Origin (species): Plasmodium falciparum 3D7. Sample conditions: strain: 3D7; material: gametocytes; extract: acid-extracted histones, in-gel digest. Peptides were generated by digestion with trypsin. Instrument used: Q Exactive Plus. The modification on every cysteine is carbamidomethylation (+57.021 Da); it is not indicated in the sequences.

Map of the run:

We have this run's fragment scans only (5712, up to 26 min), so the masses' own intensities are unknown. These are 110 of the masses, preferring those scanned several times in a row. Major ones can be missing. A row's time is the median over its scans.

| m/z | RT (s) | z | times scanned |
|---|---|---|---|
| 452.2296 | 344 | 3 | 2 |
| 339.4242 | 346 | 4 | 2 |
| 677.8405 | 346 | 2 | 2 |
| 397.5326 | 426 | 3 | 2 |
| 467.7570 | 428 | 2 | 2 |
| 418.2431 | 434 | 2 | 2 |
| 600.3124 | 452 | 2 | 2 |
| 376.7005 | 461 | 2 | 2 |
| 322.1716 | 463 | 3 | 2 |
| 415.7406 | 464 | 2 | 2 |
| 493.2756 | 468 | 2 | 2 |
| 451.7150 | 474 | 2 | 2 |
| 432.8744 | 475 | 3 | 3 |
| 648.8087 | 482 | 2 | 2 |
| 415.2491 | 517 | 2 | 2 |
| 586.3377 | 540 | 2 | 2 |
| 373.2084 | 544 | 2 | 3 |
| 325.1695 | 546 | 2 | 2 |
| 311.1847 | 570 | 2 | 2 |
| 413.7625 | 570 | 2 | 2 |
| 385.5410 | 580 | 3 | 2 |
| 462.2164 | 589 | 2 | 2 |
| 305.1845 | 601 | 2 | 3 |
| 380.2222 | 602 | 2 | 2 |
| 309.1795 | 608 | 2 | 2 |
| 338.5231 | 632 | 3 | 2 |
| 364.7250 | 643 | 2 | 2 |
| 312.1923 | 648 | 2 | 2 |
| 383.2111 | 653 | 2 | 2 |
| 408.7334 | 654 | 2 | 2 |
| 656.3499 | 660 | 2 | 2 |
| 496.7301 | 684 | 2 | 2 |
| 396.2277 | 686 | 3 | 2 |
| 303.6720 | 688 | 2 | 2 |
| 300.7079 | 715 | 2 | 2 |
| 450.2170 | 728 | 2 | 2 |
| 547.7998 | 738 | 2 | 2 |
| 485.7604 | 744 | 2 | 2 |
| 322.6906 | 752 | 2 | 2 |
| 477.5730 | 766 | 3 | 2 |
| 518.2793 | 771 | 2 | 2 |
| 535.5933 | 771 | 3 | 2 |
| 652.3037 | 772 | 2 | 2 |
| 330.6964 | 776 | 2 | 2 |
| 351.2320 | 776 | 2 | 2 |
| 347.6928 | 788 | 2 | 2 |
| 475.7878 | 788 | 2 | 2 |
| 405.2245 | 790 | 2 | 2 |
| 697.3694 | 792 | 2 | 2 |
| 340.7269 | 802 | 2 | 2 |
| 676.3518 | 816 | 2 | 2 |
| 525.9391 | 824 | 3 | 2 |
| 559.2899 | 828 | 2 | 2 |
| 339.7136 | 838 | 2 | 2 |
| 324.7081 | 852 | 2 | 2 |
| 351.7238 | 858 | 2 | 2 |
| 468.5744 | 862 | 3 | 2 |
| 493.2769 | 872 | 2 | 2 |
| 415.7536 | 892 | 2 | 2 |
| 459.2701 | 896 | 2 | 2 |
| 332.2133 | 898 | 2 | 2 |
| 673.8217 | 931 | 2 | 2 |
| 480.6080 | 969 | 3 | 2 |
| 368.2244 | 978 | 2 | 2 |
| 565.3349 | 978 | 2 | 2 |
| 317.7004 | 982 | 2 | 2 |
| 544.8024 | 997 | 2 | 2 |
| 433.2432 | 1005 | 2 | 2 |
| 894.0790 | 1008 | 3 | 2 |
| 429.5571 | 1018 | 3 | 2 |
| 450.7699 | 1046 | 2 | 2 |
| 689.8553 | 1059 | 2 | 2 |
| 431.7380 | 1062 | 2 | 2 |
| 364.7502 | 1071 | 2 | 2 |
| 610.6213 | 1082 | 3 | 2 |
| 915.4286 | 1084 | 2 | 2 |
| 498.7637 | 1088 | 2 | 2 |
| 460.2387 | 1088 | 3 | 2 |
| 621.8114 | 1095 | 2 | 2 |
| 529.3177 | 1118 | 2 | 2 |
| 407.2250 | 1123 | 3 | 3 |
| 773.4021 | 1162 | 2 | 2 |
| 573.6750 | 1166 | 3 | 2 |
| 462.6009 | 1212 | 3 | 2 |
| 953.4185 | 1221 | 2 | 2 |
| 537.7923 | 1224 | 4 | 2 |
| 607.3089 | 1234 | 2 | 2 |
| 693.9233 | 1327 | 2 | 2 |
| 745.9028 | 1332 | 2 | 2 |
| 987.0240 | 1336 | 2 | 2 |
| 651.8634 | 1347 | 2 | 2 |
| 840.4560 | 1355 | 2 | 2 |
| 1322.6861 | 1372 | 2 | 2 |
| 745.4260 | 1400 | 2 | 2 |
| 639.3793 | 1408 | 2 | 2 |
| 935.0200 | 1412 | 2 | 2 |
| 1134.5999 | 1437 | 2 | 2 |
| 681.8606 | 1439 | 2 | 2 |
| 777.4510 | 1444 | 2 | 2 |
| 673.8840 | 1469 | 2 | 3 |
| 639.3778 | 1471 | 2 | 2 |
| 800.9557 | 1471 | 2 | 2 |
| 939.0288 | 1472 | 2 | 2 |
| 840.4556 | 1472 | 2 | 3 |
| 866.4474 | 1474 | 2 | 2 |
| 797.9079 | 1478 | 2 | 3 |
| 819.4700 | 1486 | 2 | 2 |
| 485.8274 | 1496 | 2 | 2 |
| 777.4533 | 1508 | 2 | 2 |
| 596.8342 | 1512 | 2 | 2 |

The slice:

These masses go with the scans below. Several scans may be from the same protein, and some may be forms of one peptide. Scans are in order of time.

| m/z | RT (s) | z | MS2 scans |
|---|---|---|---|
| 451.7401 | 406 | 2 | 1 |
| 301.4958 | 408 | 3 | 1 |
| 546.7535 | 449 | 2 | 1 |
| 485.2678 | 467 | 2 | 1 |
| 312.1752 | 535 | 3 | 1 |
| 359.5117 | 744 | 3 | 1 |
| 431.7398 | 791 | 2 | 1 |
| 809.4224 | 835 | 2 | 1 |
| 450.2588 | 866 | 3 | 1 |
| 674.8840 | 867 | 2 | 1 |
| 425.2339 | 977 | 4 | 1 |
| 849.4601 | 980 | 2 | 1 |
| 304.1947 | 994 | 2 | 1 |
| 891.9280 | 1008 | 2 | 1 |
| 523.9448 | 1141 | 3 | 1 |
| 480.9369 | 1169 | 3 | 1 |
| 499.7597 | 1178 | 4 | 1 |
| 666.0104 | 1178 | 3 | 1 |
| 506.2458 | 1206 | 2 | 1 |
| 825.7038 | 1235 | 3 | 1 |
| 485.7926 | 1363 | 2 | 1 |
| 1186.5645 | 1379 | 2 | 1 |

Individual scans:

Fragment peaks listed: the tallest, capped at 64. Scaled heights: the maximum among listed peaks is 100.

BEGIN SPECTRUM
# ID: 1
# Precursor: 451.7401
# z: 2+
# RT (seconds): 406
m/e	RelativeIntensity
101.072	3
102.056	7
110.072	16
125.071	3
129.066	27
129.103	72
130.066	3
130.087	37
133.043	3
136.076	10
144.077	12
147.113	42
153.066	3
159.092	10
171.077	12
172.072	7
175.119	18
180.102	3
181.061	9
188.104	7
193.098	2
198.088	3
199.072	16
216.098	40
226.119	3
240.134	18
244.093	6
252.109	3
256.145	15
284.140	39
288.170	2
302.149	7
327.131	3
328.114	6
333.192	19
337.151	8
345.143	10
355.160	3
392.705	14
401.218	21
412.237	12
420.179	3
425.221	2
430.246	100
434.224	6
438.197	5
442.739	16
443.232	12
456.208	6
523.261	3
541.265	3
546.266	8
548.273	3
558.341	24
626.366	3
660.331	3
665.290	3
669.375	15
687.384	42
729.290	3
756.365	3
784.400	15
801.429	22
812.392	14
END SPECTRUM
Proposed peptide: TNEKPWK
Estimated confidence: 0.99
Protein: Thioredoxin-like mero protein (PF3D7_1104400, Q8IIV8)
Peaks accounted for:
147.11 y1
333.19 y2
430.25 y3
558.34 y4
687.38 y5
801.43 y6
401.22 y6²⁺
216.10 b2
345.14 b3
756.37 b6
129.10 y1-H2O
130.09 y1-NH3
412.24 y3-H2O
669.38 y5-H2O
784.40 y6-NH3
392.71 y6-NH3²⁺
198.09 b2-H2O
199.07 b2-NH3
327.13 b3-H2O
328.11 b3-NH3
456.21 b4-NH3
188.10 a2
442.74 parent-H2O²⁺
443.23 parent-NH3²⁺
244.09 int(NE)
256.15 int(PW-CO)
284.14 int(PW)
102.06 immonium E
159.09 immonium W

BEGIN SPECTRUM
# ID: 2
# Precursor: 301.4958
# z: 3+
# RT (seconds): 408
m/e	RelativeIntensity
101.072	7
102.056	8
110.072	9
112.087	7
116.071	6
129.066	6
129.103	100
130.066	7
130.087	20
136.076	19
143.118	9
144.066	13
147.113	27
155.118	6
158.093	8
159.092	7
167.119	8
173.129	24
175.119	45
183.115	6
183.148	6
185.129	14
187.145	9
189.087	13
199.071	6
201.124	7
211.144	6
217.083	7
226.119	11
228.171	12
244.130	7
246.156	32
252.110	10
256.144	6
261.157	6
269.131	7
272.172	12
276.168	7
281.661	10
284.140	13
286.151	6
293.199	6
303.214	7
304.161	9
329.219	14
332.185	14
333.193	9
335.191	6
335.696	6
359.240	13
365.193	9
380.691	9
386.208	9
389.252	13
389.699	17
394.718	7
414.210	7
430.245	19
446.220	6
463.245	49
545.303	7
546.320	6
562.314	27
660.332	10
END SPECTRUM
The same neutral mass as scan 1, in a different charge state and at about the same time. Shared peaks include that scan's y1, y2 and y3.
Proposed peptide: TNEKPWK
Estimated confidence: 0.90
Protein: Thioredoxin-like mero protein (PF3D7_1104400, Q8IIV8)
Peaks accounted for:
147.11 y1
333.19 y2
430.25 y3
129.10 y1-H2O
130.09 y1-NH3
335.19 y5-H2O²⁺
199.07 b2-NH3
102.06 immonium E
159.09 immonium W

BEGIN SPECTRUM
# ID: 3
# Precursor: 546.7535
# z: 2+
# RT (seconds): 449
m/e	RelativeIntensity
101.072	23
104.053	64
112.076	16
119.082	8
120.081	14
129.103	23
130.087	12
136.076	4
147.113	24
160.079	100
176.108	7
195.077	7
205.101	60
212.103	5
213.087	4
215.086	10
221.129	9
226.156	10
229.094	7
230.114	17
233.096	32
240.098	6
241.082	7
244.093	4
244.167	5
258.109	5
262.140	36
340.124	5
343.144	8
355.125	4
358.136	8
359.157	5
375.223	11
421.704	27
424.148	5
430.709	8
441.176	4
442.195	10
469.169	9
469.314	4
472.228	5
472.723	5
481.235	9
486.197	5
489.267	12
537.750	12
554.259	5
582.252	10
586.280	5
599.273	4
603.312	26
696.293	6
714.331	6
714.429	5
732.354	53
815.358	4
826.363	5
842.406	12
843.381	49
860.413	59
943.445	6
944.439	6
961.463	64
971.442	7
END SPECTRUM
Proposed peptide: MTQENNIDK
Estimated confidence: 0.99
Protein: Photosensitized INA-labeled protein PHIL1 (PF3D7_0109000, Q8I253)
Peaks accounted for:
147.11 y1
262.14 y2
375.22 y3
489.27 y4
603.31 y5
732.35 y6
860.41 y7
430.71 y7²⁺
961.46 y8
481.24 y8²⁺
233.10 b2
129.10 y1-H2O
130.09 y1-NH3
586.28 y5-NH3
842.41 y7-H2O
843.38 y7-NH3
421.70 y7-H2O²⁺
943.45 y8-H2O
944.44 y8-NH3
472.23 y8-H2O²⁺
472.72 y8-NH3²⁺
215.09 b2-H2O
343.14 b3-H2O
205.10 a2
537.75 parent-H2O²⁺
212.10 int(TQ-H2O)
229.09 int(NN)
230.11 int(TQ)
240.10 int(QE-H2O)
244.09 int(EN)
258.11 int(QE)
340.12 int(ENN-H2O)
358.14 int(ENN)
359.16 int(TQE)
486.20 int(QENN)
101.07 immonium Q
104.05 immonium M

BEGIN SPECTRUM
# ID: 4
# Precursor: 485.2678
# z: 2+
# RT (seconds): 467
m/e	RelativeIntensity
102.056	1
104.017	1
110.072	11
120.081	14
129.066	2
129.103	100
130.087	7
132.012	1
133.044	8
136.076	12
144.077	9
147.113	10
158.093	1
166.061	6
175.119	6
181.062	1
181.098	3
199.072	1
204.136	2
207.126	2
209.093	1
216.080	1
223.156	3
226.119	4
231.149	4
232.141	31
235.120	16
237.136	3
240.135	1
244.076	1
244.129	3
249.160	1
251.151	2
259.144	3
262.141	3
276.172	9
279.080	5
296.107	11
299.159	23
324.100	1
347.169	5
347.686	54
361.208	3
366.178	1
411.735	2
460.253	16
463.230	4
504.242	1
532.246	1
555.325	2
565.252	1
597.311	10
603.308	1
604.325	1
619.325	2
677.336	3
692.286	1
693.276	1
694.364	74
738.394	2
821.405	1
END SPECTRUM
Proposed peptide: FKPHIDGR
Estimated confidence: 0.99
Protein: Thioredoxin-like mero protein (PF3D7_1104400, Q8IIV8)
Peaks accounted for:
175.12 y1
232.14 y2
347.17 y3
460.25 y4
597.31 y5
299.16 y5²⁺
694.36 y6
347.69 y6²⁺
411.74 y7²⁺
276.17 b2
738.39 b6
158.09 y1-NH3
677.34 y6-NH3
259.14 b2-NH3
207.13 int(PH-CO)
223.16 int(HI-CO)
235.12 int(PH)
251.15 int(HI)
366.18 int(HID)
463.23 int(PHID)
110.07 immonium H
120.08 immonium F

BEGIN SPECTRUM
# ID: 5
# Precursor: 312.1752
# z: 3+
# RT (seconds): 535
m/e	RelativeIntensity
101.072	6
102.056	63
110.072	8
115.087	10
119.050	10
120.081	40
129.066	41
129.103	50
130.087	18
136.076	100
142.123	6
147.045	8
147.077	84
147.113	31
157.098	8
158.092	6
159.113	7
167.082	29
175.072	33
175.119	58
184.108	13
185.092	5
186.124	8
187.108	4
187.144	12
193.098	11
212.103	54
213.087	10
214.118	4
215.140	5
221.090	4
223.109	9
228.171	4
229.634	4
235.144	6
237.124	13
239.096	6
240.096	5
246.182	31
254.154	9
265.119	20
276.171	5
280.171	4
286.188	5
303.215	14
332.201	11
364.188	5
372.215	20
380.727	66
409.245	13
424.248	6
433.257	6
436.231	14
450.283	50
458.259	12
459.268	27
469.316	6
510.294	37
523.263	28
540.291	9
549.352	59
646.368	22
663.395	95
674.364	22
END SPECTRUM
Proposed peptide: SSPNVFKR
Estimated confidence: 0.99
Protein: Photosensitized INA-labeled protein PHIL1 (PF3D7_0109000, Q8I253)
Peaks accounted for:
175.12 y1
303.22 y2
450.28 y3
549.35 y4
663.40 y5
332.20 y5²⁺
380.73 y6²⁺
254.15 y6³⁺
424.25 y7²⁺
175.07 b2
158.09 y1-NH3
286.19 y2-NH3
433.26 y3-NH3
646.37 y5-NH3
372.22 y6-NH3²⁺
147.08 a2
157.10 int(SP-CO)
167.08 int(SP-H2O)
184.11 int(PN-CO)
185.09 int(SP)
186.12 int(NV-CO)
212.10 int(PN)
214.12 int(NV)
276.17 int(FK)
120.08 immonium F

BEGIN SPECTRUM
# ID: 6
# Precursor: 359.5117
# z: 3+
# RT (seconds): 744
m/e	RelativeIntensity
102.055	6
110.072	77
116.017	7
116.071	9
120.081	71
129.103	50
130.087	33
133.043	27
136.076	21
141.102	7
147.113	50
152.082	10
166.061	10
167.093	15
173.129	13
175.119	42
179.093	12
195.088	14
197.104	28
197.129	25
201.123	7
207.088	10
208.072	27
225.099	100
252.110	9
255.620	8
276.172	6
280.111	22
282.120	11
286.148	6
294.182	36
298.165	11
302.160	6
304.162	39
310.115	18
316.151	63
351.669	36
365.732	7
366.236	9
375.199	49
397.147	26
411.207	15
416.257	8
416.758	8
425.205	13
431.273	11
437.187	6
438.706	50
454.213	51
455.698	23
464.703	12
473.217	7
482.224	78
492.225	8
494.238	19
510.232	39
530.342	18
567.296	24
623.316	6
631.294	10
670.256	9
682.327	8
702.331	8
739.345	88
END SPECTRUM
Proposed peptide: LSHGDICFK
Estimated confidence: 0.99
Protein: Thioredoxin-like mero protein (PF3D7_1104400, Q8IIV8)
Peaks accounted for:
147.11 y1
294.18 y2
454.21 y3
567.30 y4
682.33 y5
739.35 y6
438.71 y7²⁺
482.22 y8²⁺
201.12 b2
510.23 b5
255.62 b5²⁺
623.32 b6
129.10 y1-H2O
130.09 y1-NH3
276.17 y2-H2O
437.19 y3-NH3
473.22 y8-H2O²⁺
492.23 b5-H2O
173.13 a2
167.09 int(HG-CO)
195.09 int(HG)
197.10 int(SH-CO)
207.09 int(SH-H2O)
225.10 int(SH)
282.12 int(SHG)
310.12 int(HGD)
397.15 int(SHGD)
110.07 immonium H
120.08 immonium F
133.04 immonium C(cam)
Likely interfering peptide: HNLEHAFNVAER (4+), giving y1 175.12, b2 252.11, y2 304.16, y3 375.20, b4 494.24, b5 631.29, b6 702.33

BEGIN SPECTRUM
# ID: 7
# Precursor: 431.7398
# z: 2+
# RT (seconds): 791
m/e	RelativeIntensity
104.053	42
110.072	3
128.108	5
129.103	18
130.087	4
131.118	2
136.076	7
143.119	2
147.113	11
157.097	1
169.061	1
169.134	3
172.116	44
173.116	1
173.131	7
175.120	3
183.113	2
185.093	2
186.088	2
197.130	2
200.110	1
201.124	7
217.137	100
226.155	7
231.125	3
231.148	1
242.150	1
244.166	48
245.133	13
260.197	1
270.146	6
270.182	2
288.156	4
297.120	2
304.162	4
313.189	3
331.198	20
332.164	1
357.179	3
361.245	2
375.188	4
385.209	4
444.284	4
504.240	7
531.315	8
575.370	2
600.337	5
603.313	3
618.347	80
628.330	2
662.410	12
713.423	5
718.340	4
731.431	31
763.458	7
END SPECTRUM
Proposed peptide: MLSSISPK
Estimated confidence: 0.99
Protein: Photosensitized INA-labeled protein PHIL1 (PF3D7_0109000, Q8I253)
Peaks accounted for:
147.11 y1
244.17 y2
331.20 y3
444.28 y4
531.32 y5
618.35 y6
731.43 y7
245.13 b2
332.16 b3
129.10 y1-H2O
130.09 y1-NH3
226.16 y2-H2O
313.19 y3-H2O
600.34 y6-H2O
713.42 y7-H2O
217.14 a2
157.10 int(SP-CO)
173.13 int(LS-CO)
183.11 int(LS-H2O)
185.09 int(SP)
201.12 int(LS)
270.15 int(LSS-H2O)
288.16 int(LSS)
375.19 int(SSIS)
385.21 int(SISP)
104.05 immonium M

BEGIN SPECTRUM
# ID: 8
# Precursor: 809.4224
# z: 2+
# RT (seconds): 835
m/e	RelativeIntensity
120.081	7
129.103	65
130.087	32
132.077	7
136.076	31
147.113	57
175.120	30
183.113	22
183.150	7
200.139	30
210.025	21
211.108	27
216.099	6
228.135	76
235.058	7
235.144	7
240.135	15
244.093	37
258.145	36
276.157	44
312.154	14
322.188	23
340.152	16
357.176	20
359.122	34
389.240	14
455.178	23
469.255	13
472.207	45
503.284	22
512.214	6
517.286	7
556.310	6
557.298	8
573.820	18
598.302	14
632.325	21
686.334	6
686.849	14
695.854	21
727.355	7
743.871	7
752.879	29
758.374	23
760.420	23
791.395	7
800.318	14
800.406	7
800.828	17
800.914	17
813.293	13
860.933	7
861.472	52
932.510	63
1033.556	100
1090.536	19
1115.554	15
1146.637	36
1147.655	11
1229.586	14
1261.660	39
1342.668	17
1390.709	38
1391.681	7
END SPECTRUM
Proposed peptide: LNEDLTATKENIEK
Estimated confidence: 0.99
Protein: Thioredoxin-like mero protein (PF3D7_1104400, Q8IIV8)
Peaks accounted for:
147.11 y1
276.16 y2
389.24 y3
503.28 y4
632.33 y5
760.42 y6
861.47 y7
932.51 y8
1033.56 y9
517.29 y9²⁺
1146.64 y10
573.82 y10²⁺
1261.66 y11
1390.71 y12
695.85 y12²⁺
752.88 y13²⁺
228.14 b2
357.18 b3
472.21 b4
686.33 b6
1115.55 b10
1229.59 b11
1342.67 b12
129.10 y1-H2O
130.09 y1-NH3
258.15 y2-H2O
686.85 y12-H2O²⁺
743.87 y13-H2O²⁺
211.11 b2-NH3
340.15 b3-NH3
455.18 b4-NH3
727.36 b13-H2O²⁺
200.14 a2
800.41 parent-H2O²⁺
800.91 parent-NH3²⁺
216.10 int(NE-CO)
244.09 int(NE)
359.12 int(NED)

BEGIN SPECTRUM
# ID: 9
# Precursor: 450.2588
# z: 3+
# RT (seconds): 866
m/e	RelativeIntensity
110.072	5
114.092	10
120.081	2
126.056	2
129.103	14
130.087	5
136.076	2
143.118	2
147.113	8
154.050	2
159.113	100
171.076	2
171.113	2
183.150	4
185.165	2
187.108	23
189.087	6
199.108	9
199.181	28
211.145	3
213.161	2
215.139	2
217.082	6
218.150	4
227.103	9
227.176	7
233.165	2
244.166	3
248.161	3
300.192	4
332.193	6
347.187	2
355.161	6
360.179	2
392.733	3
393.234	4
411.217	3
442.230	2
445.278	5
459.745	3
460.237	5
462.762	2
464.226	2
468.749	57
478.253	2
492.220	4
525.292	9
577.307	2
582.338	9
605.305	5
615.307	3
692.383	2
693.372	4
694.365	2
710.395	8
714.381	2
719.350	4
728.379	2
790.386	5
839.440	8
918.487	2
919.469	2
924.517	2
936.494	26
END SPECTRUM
Proposed peptide: SVILPEQHLNAK
Estimated confidence: 0.99
Protein: Photosensitized INA-labeled protein PHIL1 (PF3D7_0109000, Q8I253)
Peaks accounted for:
147.11 y1
218.15 y2
332.19 y3
445.28 y4
582.34 y5
710.40 y6
839.44 y7
936.49 y8
468.75 y8²⁺
525.29 y9²⁺
187.11 b2
300.19 b3
129.10 y1-H2O
130.09 y1-NH3
693.37 y6-NH3
347.19 y6-NH3²⁺
411.22 y7-H2O²⁺
918.49 y8-H2O
919.47 y8-NH3
459.75 y8-H2O²⁺
460.24 y8-NH3²⁺
159.11 a2
183.15 int(LP-CO)
185.17 int(VI-CO)
199.11 int(PE-CO)
199.18 int(IL-CO)
211.15 int(LP)
213.16 int(VI)
227.10 int(PE)
227.18 int(IL)
355.16 int(PEQ)
492.22 int(PEQH)
605.31 int(PEQHL)
719.35 int(PEQHLN)
110.07 immonium H

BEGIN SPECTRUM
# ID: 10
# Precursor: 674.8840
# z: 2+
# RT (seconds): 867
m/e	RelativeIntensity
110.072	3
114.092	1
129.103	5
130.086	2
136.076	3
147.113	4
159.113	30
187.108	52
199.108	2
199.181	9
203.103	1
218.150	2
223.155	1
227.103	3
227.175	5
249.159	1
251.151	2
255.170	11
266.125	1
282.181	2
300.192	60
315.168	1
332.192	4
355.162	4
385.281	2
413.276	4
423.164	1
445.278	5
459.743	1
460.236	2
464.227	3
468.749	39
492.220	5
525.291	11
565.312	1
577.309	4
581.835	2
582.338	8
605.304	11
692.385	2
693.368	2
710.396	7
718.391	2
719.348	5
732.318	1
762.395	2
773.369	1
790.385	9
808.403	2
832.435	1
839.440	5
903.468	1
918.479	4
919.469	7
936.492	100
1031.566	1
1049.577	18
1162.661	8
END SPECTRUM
The same neutral mass as scan 9, in a different charge state and at about the same time. Shared peaks include that scan's y3, y4, y5, y6, y7, y8, y8²⁺ and y9²⁺.
Proposed peptide: SVILPEQHLNAK
Estimated confidence: 0.99
Protein: Photosensitized INA-labeled protein PHIL1 (PF3D7_0109000, Q8I253)
Peaks accounted for:
147.11 y1
218.15 y2
332.19 y3
445.28 y4
582.34 y5
710.40 y6
839.44 y7
936.49 y8
468.75 y8²⁺
1049.58 y9
525.29 y9²⁺
1162.66 y10
581.84 y10²⁺
187.11 b2
300.19 b3
413.28 b4
129.10 y1-H2O
130.09 y1-NH3
315.17 y3-NH3
565.31 y5-NH3
693.37 y6-NH3
918.48 y8-H2O
919.47 y8-NH3
459.74 y8-H2O²⁺
460.24 y8-NH3²⁺
1031.57 y9-H2O
282.18 b3-H2O
159.11 a2
385.28 a4
199.11 int(PE-CO)
199.18 int(IL-CO)
223.16 int(HL-CO)
227.10 int(PE)
227.18 int(IL)
251.15 int(HL)
266.13 int(QH)
355.16 int(PEQ)
492.22 int(PEQH)
605.30 int(PEQHL)
719.35 int(PEQHLN)
110.07 immonium H

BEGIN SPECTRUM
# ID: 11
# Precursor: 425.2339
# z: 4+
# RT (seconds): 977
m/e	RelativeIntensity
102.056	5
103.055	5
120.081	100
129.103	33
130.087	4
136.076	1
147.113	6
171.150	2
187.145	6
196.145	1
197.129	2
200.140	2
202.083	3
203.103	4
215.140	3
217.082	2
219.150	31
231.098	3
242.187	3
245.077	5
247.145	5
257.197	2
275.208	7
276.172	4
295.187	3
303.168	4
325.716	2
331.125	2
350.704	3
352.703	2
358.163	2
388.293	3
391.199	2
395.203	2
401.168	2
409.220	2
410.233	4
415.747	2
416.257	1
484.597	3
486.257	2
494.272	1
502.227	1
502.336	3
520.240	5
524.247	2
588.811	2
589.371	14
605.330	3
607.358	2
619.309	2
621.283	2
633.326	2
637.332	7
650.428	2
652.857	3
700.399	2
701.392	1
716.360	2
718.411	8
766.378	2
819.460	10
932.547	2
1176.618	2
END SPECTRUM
Proposed peptide: FVFKDEITESNIKK
Estimated confidence: 0.99
Protein: Thioredoxin-like mero protein (PF3D7_1104400, Q8IIV8)
Peaks accounted for:
147.11 y1
275.21 y2
388.29 y3
502.34 y4
589.37 y5
295.19 y5²⁺
197.13 y5³⁺
718.41 y6
819.46 y7
410.23 y7²⁺
932.55 y8
1176.62 y10
588.81 y10²⁺
652.86 y11²⁺
484.60 y12³⁺
247.15 b2
637.33 b5
766.38 b6
129.10 y1-H2O
130.09 y1-NH3
257.20 y2-H2O
700.40 y6-H2O
350.70 y6-H2O²⁺
219.15 a2
187.15 int(IT-CO)
202.08 int(SN)
203.10 int(TE-CO)
215.14 int(IT)
217.08 int(ES)
231.10 int(TE)
242.19 int(IK)
245.08 int(DE)
276.17 int(FK)
331.13 int(ESN)
358.16 int(DEI)
391.20 int(FKD)
486.26 int(KDEI)
520.24 int(FKDE)
102.06 immonium E
120.08 immonium F

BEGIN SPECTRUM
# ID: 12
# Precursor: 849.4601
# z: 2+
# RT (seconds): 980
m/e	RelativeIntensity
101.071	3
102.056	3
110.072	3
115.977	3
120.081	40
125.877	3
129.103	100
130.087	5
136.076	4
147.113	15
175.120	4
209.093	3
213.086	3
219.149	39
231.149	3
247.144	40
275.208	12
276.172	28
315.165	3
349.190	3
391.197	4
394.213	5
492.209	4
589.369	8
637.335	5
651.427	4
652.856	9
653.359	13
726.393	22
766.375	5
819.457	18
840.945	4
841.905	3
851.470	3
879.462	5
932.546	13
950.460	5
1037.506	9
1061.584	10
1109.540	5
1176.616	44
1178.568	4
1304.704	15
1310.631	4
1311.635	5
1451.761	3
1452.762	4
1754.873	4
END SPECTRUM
Same neutral mass as scan 11, at another charge and at about the same time. Recurring here: that scan's b6, y1, y2, y5, y7, y8, y10 and y11²⁺.
Proposed peptide: FVFKDEITESNIKK
Estimated confidence: 0.99
Protein: Thioredoxin-like mero protein (PF3D7_1104400, Q8IIV8)
Peaks accounted for:
147.11 y1
275.21 y2
589.37 y5
819.46 y7
932.55 y8
1061.58 y9
1176.62 y10
1304.70 y11
652.86 y11²⁺
1451.76 y12
726.39 y12²⁺
247.14 b2
394.21 b3
637.34 b5
766.38 b6
879.46 b7
1109.54 b9
1310.63 b11
129.10 y1-H2O
130.09 y1-NH3
1178.57 b10-H2O
219.15 a2
851.47 a7
840.95 parent-NH3²⁺
276.17 int(FK)
315.17 int(SNI)
391.20 int(FKD)
102.06 immonium E
120.08 immonium F
653.36 y11²⁺ isotope
1311.64 b11 isotope
1452.76 y12 isotope

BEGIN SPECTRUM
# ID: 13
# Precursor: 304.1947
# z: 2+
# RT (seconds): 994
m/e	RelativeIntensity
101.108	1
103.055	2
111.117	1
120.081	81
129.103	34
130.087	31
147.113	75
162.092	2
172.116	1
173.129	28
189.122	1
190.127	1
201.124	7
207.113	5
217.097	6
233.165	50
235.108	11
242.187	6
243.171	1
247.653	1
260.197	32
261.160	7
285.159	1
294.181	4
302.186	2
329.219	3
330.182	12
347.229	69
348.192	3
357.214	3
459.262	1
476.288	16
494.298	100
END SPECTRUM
Proposed peptide: no confident match

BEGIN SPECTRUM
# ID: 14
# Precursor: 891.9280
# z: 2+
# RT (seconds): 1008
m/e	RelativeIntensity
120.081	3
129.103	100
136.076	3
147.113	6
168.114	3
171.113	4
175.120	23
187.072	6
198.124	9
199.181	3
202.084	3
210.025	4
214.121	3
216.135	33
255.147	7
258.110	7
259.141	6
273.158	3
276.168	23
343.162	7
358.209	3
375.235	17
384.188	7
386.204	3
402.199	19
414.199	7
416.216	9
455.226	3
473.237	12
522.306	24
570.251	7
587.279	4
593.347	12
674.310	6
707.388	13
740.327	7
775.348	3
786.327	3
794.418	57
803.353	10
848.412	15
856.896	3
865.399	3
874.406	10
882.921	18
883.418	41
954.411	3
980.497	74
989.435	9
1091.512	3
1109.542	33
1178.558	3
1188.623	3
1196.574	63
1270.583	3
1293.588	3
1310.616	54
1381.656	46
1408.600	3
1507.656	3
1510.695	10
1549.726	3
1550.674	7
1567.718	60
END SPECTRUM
Proposed peptide: SKGEANSEWSNAFVTR
Estimated confidence: 0.99
Protein: Photosensitized INA-labeled protein PHIL1 (PF3D7_0109000, Q8I253)
Peaks accounted for:
175.12 y1
276.17 y2
375.24 y3
522.31 y4
593.35 y5
707.39 y6
794.42 y7
980.50 y8
1109.54 y9
1196.57 y10
1310.62 y11
1381.66 y12
1510.70 y13
1567.72 y14
848.41 y15²⁺
216.14 b2
273.16 b3
402.20 b4
473.24 b5
587.28 b6
674.31 b7
803.35 b8
989.44 b9
259.14 y2-NH3
358.21 y3-NH3
1178.56 y10-H2O
1293.59 y11-NH3
198.12 b2-H2O
255.15 b3-H2O
384.19 b4-H2O
455.23 b5-H2O
570.25 b6-NH3
786.33 b8-NH3
882.92 parent-H2O²⁺
883.42 parent-NH3²⁺
187.07 int(GE)
202.08 int(NS)
258.11 int(GEA)
386.20 int(KGEA)
120.08 immonium F

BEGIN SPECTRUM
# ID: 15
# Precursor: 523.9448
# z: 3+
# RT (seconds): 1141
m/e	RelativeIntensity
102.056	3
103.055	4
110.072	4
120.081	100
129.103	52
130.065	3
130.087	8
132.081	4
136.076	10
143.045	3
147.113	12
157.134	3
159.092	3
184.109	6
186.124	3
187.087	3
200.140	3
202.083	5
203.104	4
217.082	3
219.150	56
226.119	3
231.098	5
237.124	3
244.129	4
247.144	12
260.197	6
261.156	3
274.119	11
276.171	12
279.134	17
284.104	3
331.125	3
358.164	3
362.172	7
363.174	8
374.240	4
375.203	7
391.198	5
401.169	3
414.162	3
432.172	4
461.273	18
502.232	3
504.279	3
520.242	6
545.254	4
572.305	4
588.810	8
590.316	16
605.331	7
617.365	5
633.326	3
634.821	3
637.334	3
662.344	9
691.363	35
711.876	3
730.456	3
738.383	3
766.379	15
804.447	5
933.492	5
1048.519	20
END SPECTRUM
Relative to scan 12, this peptide measures about 128.09 Da lighter. Recurring here: that scan's b2, b5, b6 and y1. Shifted by that mass: scan 12's y5 to 461.27 (y4 here), y7 to 691.36 (y6 here), y8 to 804.45 (y7 here), y9 to 933.49 (y8 here), y10 to 1048.52 (y9 here).
Proposed peptide: FVFKDEITESNIK
Estimated confidence: 0.99
Protein: Thioredoxin-like mero protein (PF3D7_1104400, Q8IIV8)
Peaks accounted for:
147.11 y1
260.20 y2
374.24 y3
461.27 y4
590.32 y5
691.36 y6
804.45 y7
933.49 y8
1048.52 y9
588.81 y10²⁺
662.34 y11²⁺
711.88 y12²⁺
247.14 b2
637.33 b5
766.38 b6
129.10 y1-H2O
130.09 y1-NH3
572.31 y5-H2O
219.15 a2
738.38 a6
202.08 int(SN)
203.10 int(TE-CO)
217.08 int(ES)
231.10 int(TE)
244.13 int(KD)
276.17 int(FK)
331.13 int(ESN)
358.16 int(DEI)
391.20 int(FKD)
432.17 int(TESN)
520.24 int(FKDE)
102.06 immonium E
120.08 immonium F

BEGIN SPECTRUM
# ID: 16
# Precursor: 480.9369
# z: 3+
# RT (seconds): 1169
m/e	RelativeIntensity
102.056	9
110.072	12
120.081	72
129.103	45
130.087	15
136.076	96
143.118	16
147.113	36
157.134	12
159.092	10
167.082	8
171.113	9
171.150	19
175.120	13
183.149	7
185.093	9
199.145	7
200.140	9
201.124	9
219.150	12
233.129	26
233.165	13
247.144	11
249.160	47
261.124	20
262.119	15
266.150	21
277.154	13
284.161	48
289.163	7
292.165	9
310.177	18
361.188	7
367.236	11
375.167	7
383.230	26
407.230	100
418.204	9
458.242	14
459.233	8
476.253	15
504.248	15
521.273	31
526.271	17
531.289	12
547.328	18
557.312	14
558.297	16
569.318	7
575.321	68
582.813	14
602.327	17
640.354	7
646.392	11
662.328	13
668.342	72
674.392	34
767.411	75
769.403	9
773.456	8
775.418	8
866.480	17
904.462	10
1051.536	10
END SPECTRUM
Proposed peptide: KYPSVVVFNPYK
Estimated confidence: 0.99
Protein: Thioredoxin-like mero protein (PF3D7_1104400, Q8IIV8)
Peaks accounted for:
147.11 y1
310.18 y2
407.23 y3
521.27 y4
668.34 y5
767.41 y6
866.48 y7
292.17 b2
476.25 b4
575.32 b5
674.39 b6
773.46 b7
129.10 y1-H2O
130.09 y1-NH3
504.25 y4-NH3
458.24 b4-H2O
557.31 b5-H2O
558.30 b5-NH3
547.33 a5
646.39 a6
167.08 int(PS-H2O)
171.15 int(VV-CO)
185.09 int(PS)
199.15 int(VV)
219.15 int(VF-CO)
233.13 int(YP-CO)
247.14 int(VF)
261.12 int(YP)
262.12 int(FN)
266.15 int(PSV-H2O)
284.16 int(PSV)
361.19 int(VFN)
375.17 int(NPY)
383.23 int(PSVV)
120.08 immonium F
136.08 immonium Y

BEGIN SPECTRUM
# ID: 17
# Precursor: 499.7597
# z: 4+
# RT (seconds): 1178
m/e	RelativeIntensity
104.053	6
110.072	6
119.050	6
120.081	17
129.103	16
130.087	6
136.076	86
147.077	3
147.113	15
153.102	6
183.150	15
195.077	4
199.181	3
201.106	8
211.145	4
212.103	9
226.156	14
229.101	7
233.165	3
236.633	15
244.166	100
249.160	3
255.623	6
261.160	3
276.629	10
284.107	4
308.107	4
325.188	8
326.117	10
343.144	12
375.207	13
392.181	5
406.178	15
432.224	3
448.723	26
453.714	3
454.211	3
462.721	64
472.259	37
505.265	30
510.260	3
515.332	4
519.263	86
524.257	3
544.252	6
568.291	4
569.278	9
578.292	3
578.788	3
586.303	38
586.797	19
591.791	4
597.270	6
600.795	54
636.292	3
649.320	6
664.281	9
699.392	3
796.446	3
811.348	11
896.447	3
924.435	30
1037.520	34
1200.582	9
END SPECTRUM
Proposed peptide: SSNTHHFLIYPINPMPK
Estimated confidence: 0.99
Protein: Thioredoxin-like mero protein (PF3D7_1104400, Q8IIV8)
Peaks accounted for:
147.11 y1
244.17 y2
375.21 y3
472.26 y4
236.63 y4²⁺
586.30 y5
699.39 y6
796.45 y7
664.28 b6
811.35 b7
406.18 b7²⁺
924.44 b8
462.72 b8²⁺
1037.52 b9
519.26 b9²⁺
1200.58 b10
600.80 b10²⁺
649.32 b11²⁺
129.10 y1-H2O
130.09 y1-NH3
226.16 y2-H2O
569.28 y5-NH3
453.71 b8-H2O²⁺
454.21 b8-NH3²⁺
510.26 b9-H2O²⁺
591.79 b10-H2O²⁺
147.08 a2
183.15 int(PI-CO)
201.11 int(PM-CO)
211.15 int(PI)
212.10 int(NP)
229.10 int(PM)
233.17 int(FL-CO)
261.16 int(FL)
325.19 int(PIN)
343.14 int(NPM)
104.05 immonium M
110.07 immonium H
120.08 immonium F
136.08 immonium Y

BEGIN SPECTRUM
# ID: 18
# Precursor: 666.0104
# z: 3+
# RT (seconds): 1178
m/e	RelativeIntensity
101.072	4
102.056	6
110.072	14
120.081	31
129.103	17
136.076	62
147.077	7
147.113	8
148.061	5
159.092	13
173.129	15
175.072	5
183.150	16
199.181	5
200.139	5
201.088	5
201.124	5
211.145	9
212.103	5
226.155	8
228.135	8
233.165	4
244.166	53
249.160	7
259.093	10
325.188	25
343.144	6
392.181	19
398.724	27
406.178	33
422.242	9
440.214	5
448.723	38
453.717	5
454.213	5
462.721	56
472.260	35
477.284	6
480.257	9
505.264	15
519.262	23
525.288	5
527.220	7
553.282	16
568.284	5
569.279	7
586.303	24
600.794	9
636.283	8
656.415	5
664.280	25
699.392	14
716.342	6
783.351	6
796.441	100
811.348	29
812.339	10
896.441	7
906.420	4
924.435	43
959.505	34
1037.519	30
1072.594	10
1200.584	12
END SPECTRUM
The same neutral mass as scan 17, at another charge and at about the same time. Shared peaks include that scan's b10, b10²⁺, y1, y2, y4, y5, y6 and y7.
Proposed peptide: SSNTHHFLIYPINPMPK
Estimated confidence: 0.99
Protein: Thioredoxin-like mero protein (PF3D7_1104400, Q8IIV8)
Peaks accounted for:
147.11 y1
244.17 y2
472.26 y4
586.30 y5
699.39 y6
796.44 y7
398.72 y7²⁺
959.51 y8
480.26 y8²⁺
1072.59 y9
175.07 b2
527.22 b5
664.28 b6
811.35 b7
406.18 b7²⁺
924.44 b8
462.72 b8²⁺
1037.52 b9
519.26 b9²⁺
1200.58 b10
600.79 b10²⁺
129.10 y1-H2O
226.16 y2-H2O
569.28 y5-NH3
906.42 b8-H2O
453.72 b8-H2O²⁺
454.21 b8-NH3²⁺
147.08 a2
636.28 a6
783.35 a7
896.44 a8
183.15 int(PI-CO)
200.14 int(IN-CO)
211.15 int(PI)
212.10 int(NP)
228.14 int(IN)
325.19 int(PIN)
343.14 int(NPM)
422.24 int(PINP)
553.28 int(PINPM)
110.07 immonium H
120.08 immonium F
136.08 immonium Y

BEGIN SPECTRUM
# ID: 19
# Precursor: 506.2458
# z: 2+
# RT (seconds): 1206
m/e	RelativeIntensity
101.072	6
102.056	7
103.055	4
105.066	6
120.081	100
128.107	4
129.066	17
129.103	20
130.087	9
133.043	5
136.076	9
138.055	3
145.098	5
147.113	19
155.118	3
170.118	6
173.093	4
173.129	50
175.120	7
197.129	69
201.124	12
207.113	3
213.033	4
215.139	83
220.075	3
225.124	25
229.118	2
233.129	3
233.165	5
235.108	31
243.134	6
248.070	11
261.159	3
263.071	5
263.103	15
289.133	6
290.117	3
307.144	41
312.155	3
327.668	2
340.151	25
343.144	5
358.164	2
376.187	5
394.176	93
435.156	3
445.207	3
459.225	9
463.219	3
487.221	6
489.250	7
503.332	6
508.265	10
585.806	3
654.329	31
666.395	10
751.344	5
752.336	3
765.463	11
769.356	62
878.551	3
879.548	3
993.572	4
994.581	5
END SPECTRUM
Proposed peptide: EIDFLSCK
Estimated confidence: 0.99
Protein: Photosensitized INA-labeled protein PHIL1 (PF3D7_0109000, Q8I253)
Peaks accounted for:
147.11 y1
307.14 y2
394.18 y3
654.33 y5
327.67 y5²⁺
769.36 y6
243.13 b2
358.16 b3
129.10 y1-H2O
130.09 y1-NH3
289.13 y2-H2O
290.12 y2-NH3
489.25 y4-H2O
751.34 y6-H2O
752.34 y6-NH3
225.12 b2-H2O
340.15 b3-H2O
487.22 b4-H2O
102.06 a1
215.14 a2
173.13 int(LS-CO)
201.12 int(LS)
220.08 int(SC-CO)
229.12 int(ID)
233.17 int(FL-CO)
235.11 int(DF-CO)
248.07 int(SC)
261.16 int(FL)
263.10 int(DF)
376.19 int(IDF)
463.22 int(DFLS)
120.08 immonium F
133.04 immonium C(cam)

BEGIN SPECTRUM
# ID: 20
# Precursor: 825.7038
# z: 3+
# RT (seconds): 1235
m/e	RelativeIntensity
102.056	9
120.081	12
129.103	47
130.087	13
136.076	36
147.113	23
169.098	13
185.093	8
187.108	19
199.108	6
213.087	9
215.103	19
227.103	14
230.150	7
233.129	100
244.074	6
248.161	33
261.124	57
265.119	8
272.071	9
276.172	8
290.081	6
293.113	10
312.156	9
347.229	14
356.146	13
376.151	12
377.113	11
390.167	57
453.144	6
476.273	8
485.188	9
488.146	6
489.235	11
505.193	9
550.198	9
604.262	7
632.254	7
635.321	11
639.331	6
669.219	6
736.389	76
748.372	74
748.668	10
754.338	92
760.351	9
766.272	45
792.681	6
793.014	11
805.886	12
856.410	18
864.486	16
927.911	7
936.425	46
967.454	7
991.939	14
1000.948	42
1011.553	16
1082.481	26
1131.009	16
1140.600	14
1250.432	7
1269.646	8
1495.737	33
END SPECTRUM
Proposed peptide: VDPYECTDPEEEFKPYEVTK
Estimated confidence: 0.99
Protein: Photosensitized INA-labeled protein PHIL1 (PF3D7_0109000, Q8I253)
Peaks accounted for:
147.11 y1
248.16 y2
347.23 y3
476.27 y4
639.33 y5
736.39 y6
864.49 y7
1011.55 y8
1140.60 y9
1269.65 y10
635.32 y10²⁺
1495.74 y12
748.37 y12²⁺
805.89 y13²⁺
856.41 y14²⁺
936.43 y15²⁺
1000.95 y16²⁺
1082.48 y17²⁺
1131.01 y18²⁺
754.34 y18³⁺
792.68 y19³⁺
215.10 b2
312.16 b3
604.26 b5
129.10 y1-H2O
130.09 y1-NH3
230.15 y2-H2O
927.91 y15-NH3²⁺
991.94 y16-H2O²⁺
187.11 a2
185.09 int(DP-CO)
199.11 int(PE-CO)
213.09 int(DP)
227.10 int(PE)
233.13 int(PY-CO)
261.12 int(PY)
265.12 int(YE-CO)
272.07 int(EC-H2O)
276.17 int(FK)
290.08 int(EC)
293.11 int(YE)
356.15 int(PEE)
376.15 int(DPY)
377.11 int(CTD)
390.17 int(PYE)
453.14 int(YEC)
485.19 int(PEEE)
489.24 int(PYEV)
505.19 int(DPYE)
550.20 int(PYEC)
632.25 int(PEEEF)
760.35 int(PEEEFK)
766.27 int(PYECTD)
102.06 immonium E
120.08 immonium F
136.08 immonium Y
793.01 y19³⁺ isotope

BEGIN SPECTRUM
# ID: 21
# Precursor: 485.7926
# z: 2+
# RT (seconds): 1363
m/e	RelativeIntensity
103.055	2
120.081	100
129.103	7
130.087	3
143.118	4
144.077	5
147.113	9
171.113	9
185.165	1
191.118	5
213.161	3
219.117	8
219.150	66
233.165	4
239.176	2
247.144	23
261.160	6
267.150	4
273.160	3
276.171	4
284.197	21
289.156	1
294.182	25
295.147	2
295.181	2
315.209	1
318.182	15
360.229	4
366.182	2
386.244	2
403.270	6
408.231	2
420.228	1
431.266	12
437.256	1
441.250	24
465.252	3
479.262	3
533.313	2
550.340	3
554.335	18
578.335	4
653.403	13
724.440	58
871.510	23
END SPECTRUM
Proposed peptide: VFAVLFFK
Estimated confidence: 0.99
Protein: Thioredoxin-like mero protein (PF3D7_1104400, Q8IIV8)
Peaks accounted for:
147.11 y1
294.18 y2
441.25 y3
554.34 y4
653.40 y5
724.44 y6
871.51 y7
247.14 b2
318.18 b3
129.10 y1-H2O
130.09 y1-NH3
276.17 y2-H2O
219.15 a2
143.12 int(AV-CO)
171.11 int(AV)
185.17 int(VL-CO)
213.16 int(VL)
233.17 int(LF-CO)
261.16 int(LF)
267.15 int(FF-CO)
284.20 int(AVL)
295.15 int(FF)
360.23 int(VLF)
408.23 int(LFF)
431.27 int(FAVL)
120.08 immonium F

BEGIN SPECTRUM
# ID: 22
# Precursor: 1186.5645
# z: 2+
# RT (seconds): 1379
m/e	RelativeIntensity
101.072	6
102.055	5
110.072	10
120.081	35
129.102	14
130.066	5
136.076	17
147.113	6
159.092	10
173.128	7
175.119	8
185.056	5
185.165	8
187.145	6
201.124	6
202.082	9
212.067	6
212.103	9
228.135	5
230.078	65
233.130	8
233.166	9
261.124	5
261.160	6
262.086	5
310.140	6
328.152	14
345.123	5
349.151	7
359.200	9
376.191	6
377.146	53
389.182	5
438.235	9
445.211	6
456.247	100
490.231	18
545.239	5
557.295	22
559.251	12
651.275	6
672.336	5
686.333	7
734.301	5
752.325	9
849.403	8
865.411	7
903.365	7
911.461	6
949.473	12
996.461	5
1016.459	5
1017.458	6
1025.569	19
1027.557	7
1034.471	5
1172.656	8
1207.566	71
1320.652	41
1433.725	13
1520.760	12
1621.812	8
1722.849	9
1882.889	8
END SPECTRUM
Proposed peptide: DNFICTTSILPNFYETPPDK
Estimated confidence: 0.99
Protein: Photosensitized INA-labeled protein PHIL1 (PF3D7_0109000, Q8I253)
Peaks accounted for:
147.11 y1
456.25 y4
557.30 y5
686.33 y6
849.40 y7
996.46 y8
1207.57 y10
1320.65 y11
1433.73 y12
1520.76 y13
1621.81 y14
1722.85 y15
1882.89 y16
230.08 b2
377.15 b3
490.23 b4
129.10 y1-H2O
438.24 y4-H2O
212.07 b2-H2O
1034.47 b9-H2O
202.08 a2
349.15 a3
173.13 int(SI-CO)
201.12 int(SI)
212.10 int(PN)
233.17 int(FI-CO)
261.16 int(FI)
262.09 int(CT)
310.14 int(PPD)
328.15 int(ETP)
651.28 int(PNFYE)
752.33 int(PNFYET)
102.06 immonium E
120.08 immonium F
136.08 immonium Y

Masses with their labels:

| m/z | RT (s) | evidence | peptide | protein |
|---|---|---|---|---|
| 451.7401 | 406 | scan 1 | TNEKPWK | Thioredoxin-like mero protein (Q8IIV8) |
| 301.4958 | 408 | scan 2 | TNEKPWK | Thioredoxin-like mero protein (Q8IIV8) |
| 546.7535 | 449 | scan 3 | MTQENNIDK | Photosensitized INA-labeled protein PHIL1 (Q8I253) |
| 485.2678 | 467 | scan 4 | FKPHIDGR | Thioredoxin-like mero protein (Q8IIV8) |
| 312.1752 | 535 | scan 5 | SSPNVFKR | Photosensitized INA-labeled protein PHIL1 (Q8I253) |
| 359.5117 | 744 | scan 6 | LSHGDICFK | Thioredoxin-like mero protein (Q8IIV8) |
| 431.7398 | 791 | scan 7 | MLSSISPK | Photosensitized INA-labeled protein PHIL1 (Q8I253) |
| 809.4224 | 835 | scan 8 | LNEDLTATKENIEK | Thioredoxin-like mero protein (Q8IIV8) |
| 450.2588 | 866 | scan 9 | SVILPEQHLNAK | Photosensitized INA-labeled protein PHIL1 (Q8I253) |
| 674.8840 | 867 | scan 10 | SVILPEQHLNAK | Photosensitized INA-labeled protein PHIL1 (Q8I253) |
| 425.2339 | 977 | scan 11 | FVFKDEITESNIKK | Thioredoxin-like mero protein (Q8IIV8) |
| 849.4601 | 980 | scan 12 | FVFKDEITESNIKK | Thioredoxin-like mero protein (Q8IIV8) |
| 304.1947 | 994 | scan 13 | unknown | - |
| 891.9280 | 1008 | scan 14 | SKGEANSEWSNAFVTR | Photosensitized INA-labeled protein PHIL1 (Q8I253) |
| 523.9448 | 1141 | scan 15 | FVFKDEITESNIK | Thioredoxin-like mero protein (Q8IIV8) |
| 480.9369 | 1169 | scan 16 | KYPSVVVFNPYK | Thioredoxin-like mero protein (Q8IIV8) |
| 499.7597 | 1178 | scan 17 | SSNTHHFLIYPINPMPK | Thioredoxin-like mero protein (Q8IIV8) |
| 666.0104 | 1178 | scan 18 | SSNTHHFLIYPINPMPK | Thioredoxin-like mero protein (Q8IIV8) |
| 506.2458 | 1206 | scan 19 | EIDFLSCK | Photosensitized INA-labeled protein PHIL1 (Q8I253) |
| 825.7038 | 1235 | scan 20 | VDPYECTDPEEEFKPYEVTK | Photosensitized INA-labeled protein PHIL1 (Q8I253) |
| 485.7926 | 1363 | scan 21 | VFAVLFFK | Thioredoxin-like mero protein (Q8IIV8) |
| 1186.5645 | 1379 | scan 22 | DNFICTTSILPNFYETPPDK | Photosensitized INA-labeled protein PHIL1 (Q8I253) |

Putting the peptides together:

- Scans 1, 2, 4, 6, 8, 11, 12, 15, 16, 17, 18 and 21: 9 peptides of Thioredoxin-like mero protein (PF3D7_1104400, Q8IIV8). These scans cover residues 55-62, 113-143, 267-273, 283-291, 323-330, 355-366 and 373-386 of its 424 residues.
- Scans 3, 5, 7, 9, 10, 14, 19, 20 and 22: 8 peptides of Photosensitized INA-labeled protein PHIL1 (PF3D7_0109000, Q8I253). These scans cover residues 1-8, 20-59, 65-73, 158-165 and 167-202 of its 224 residues.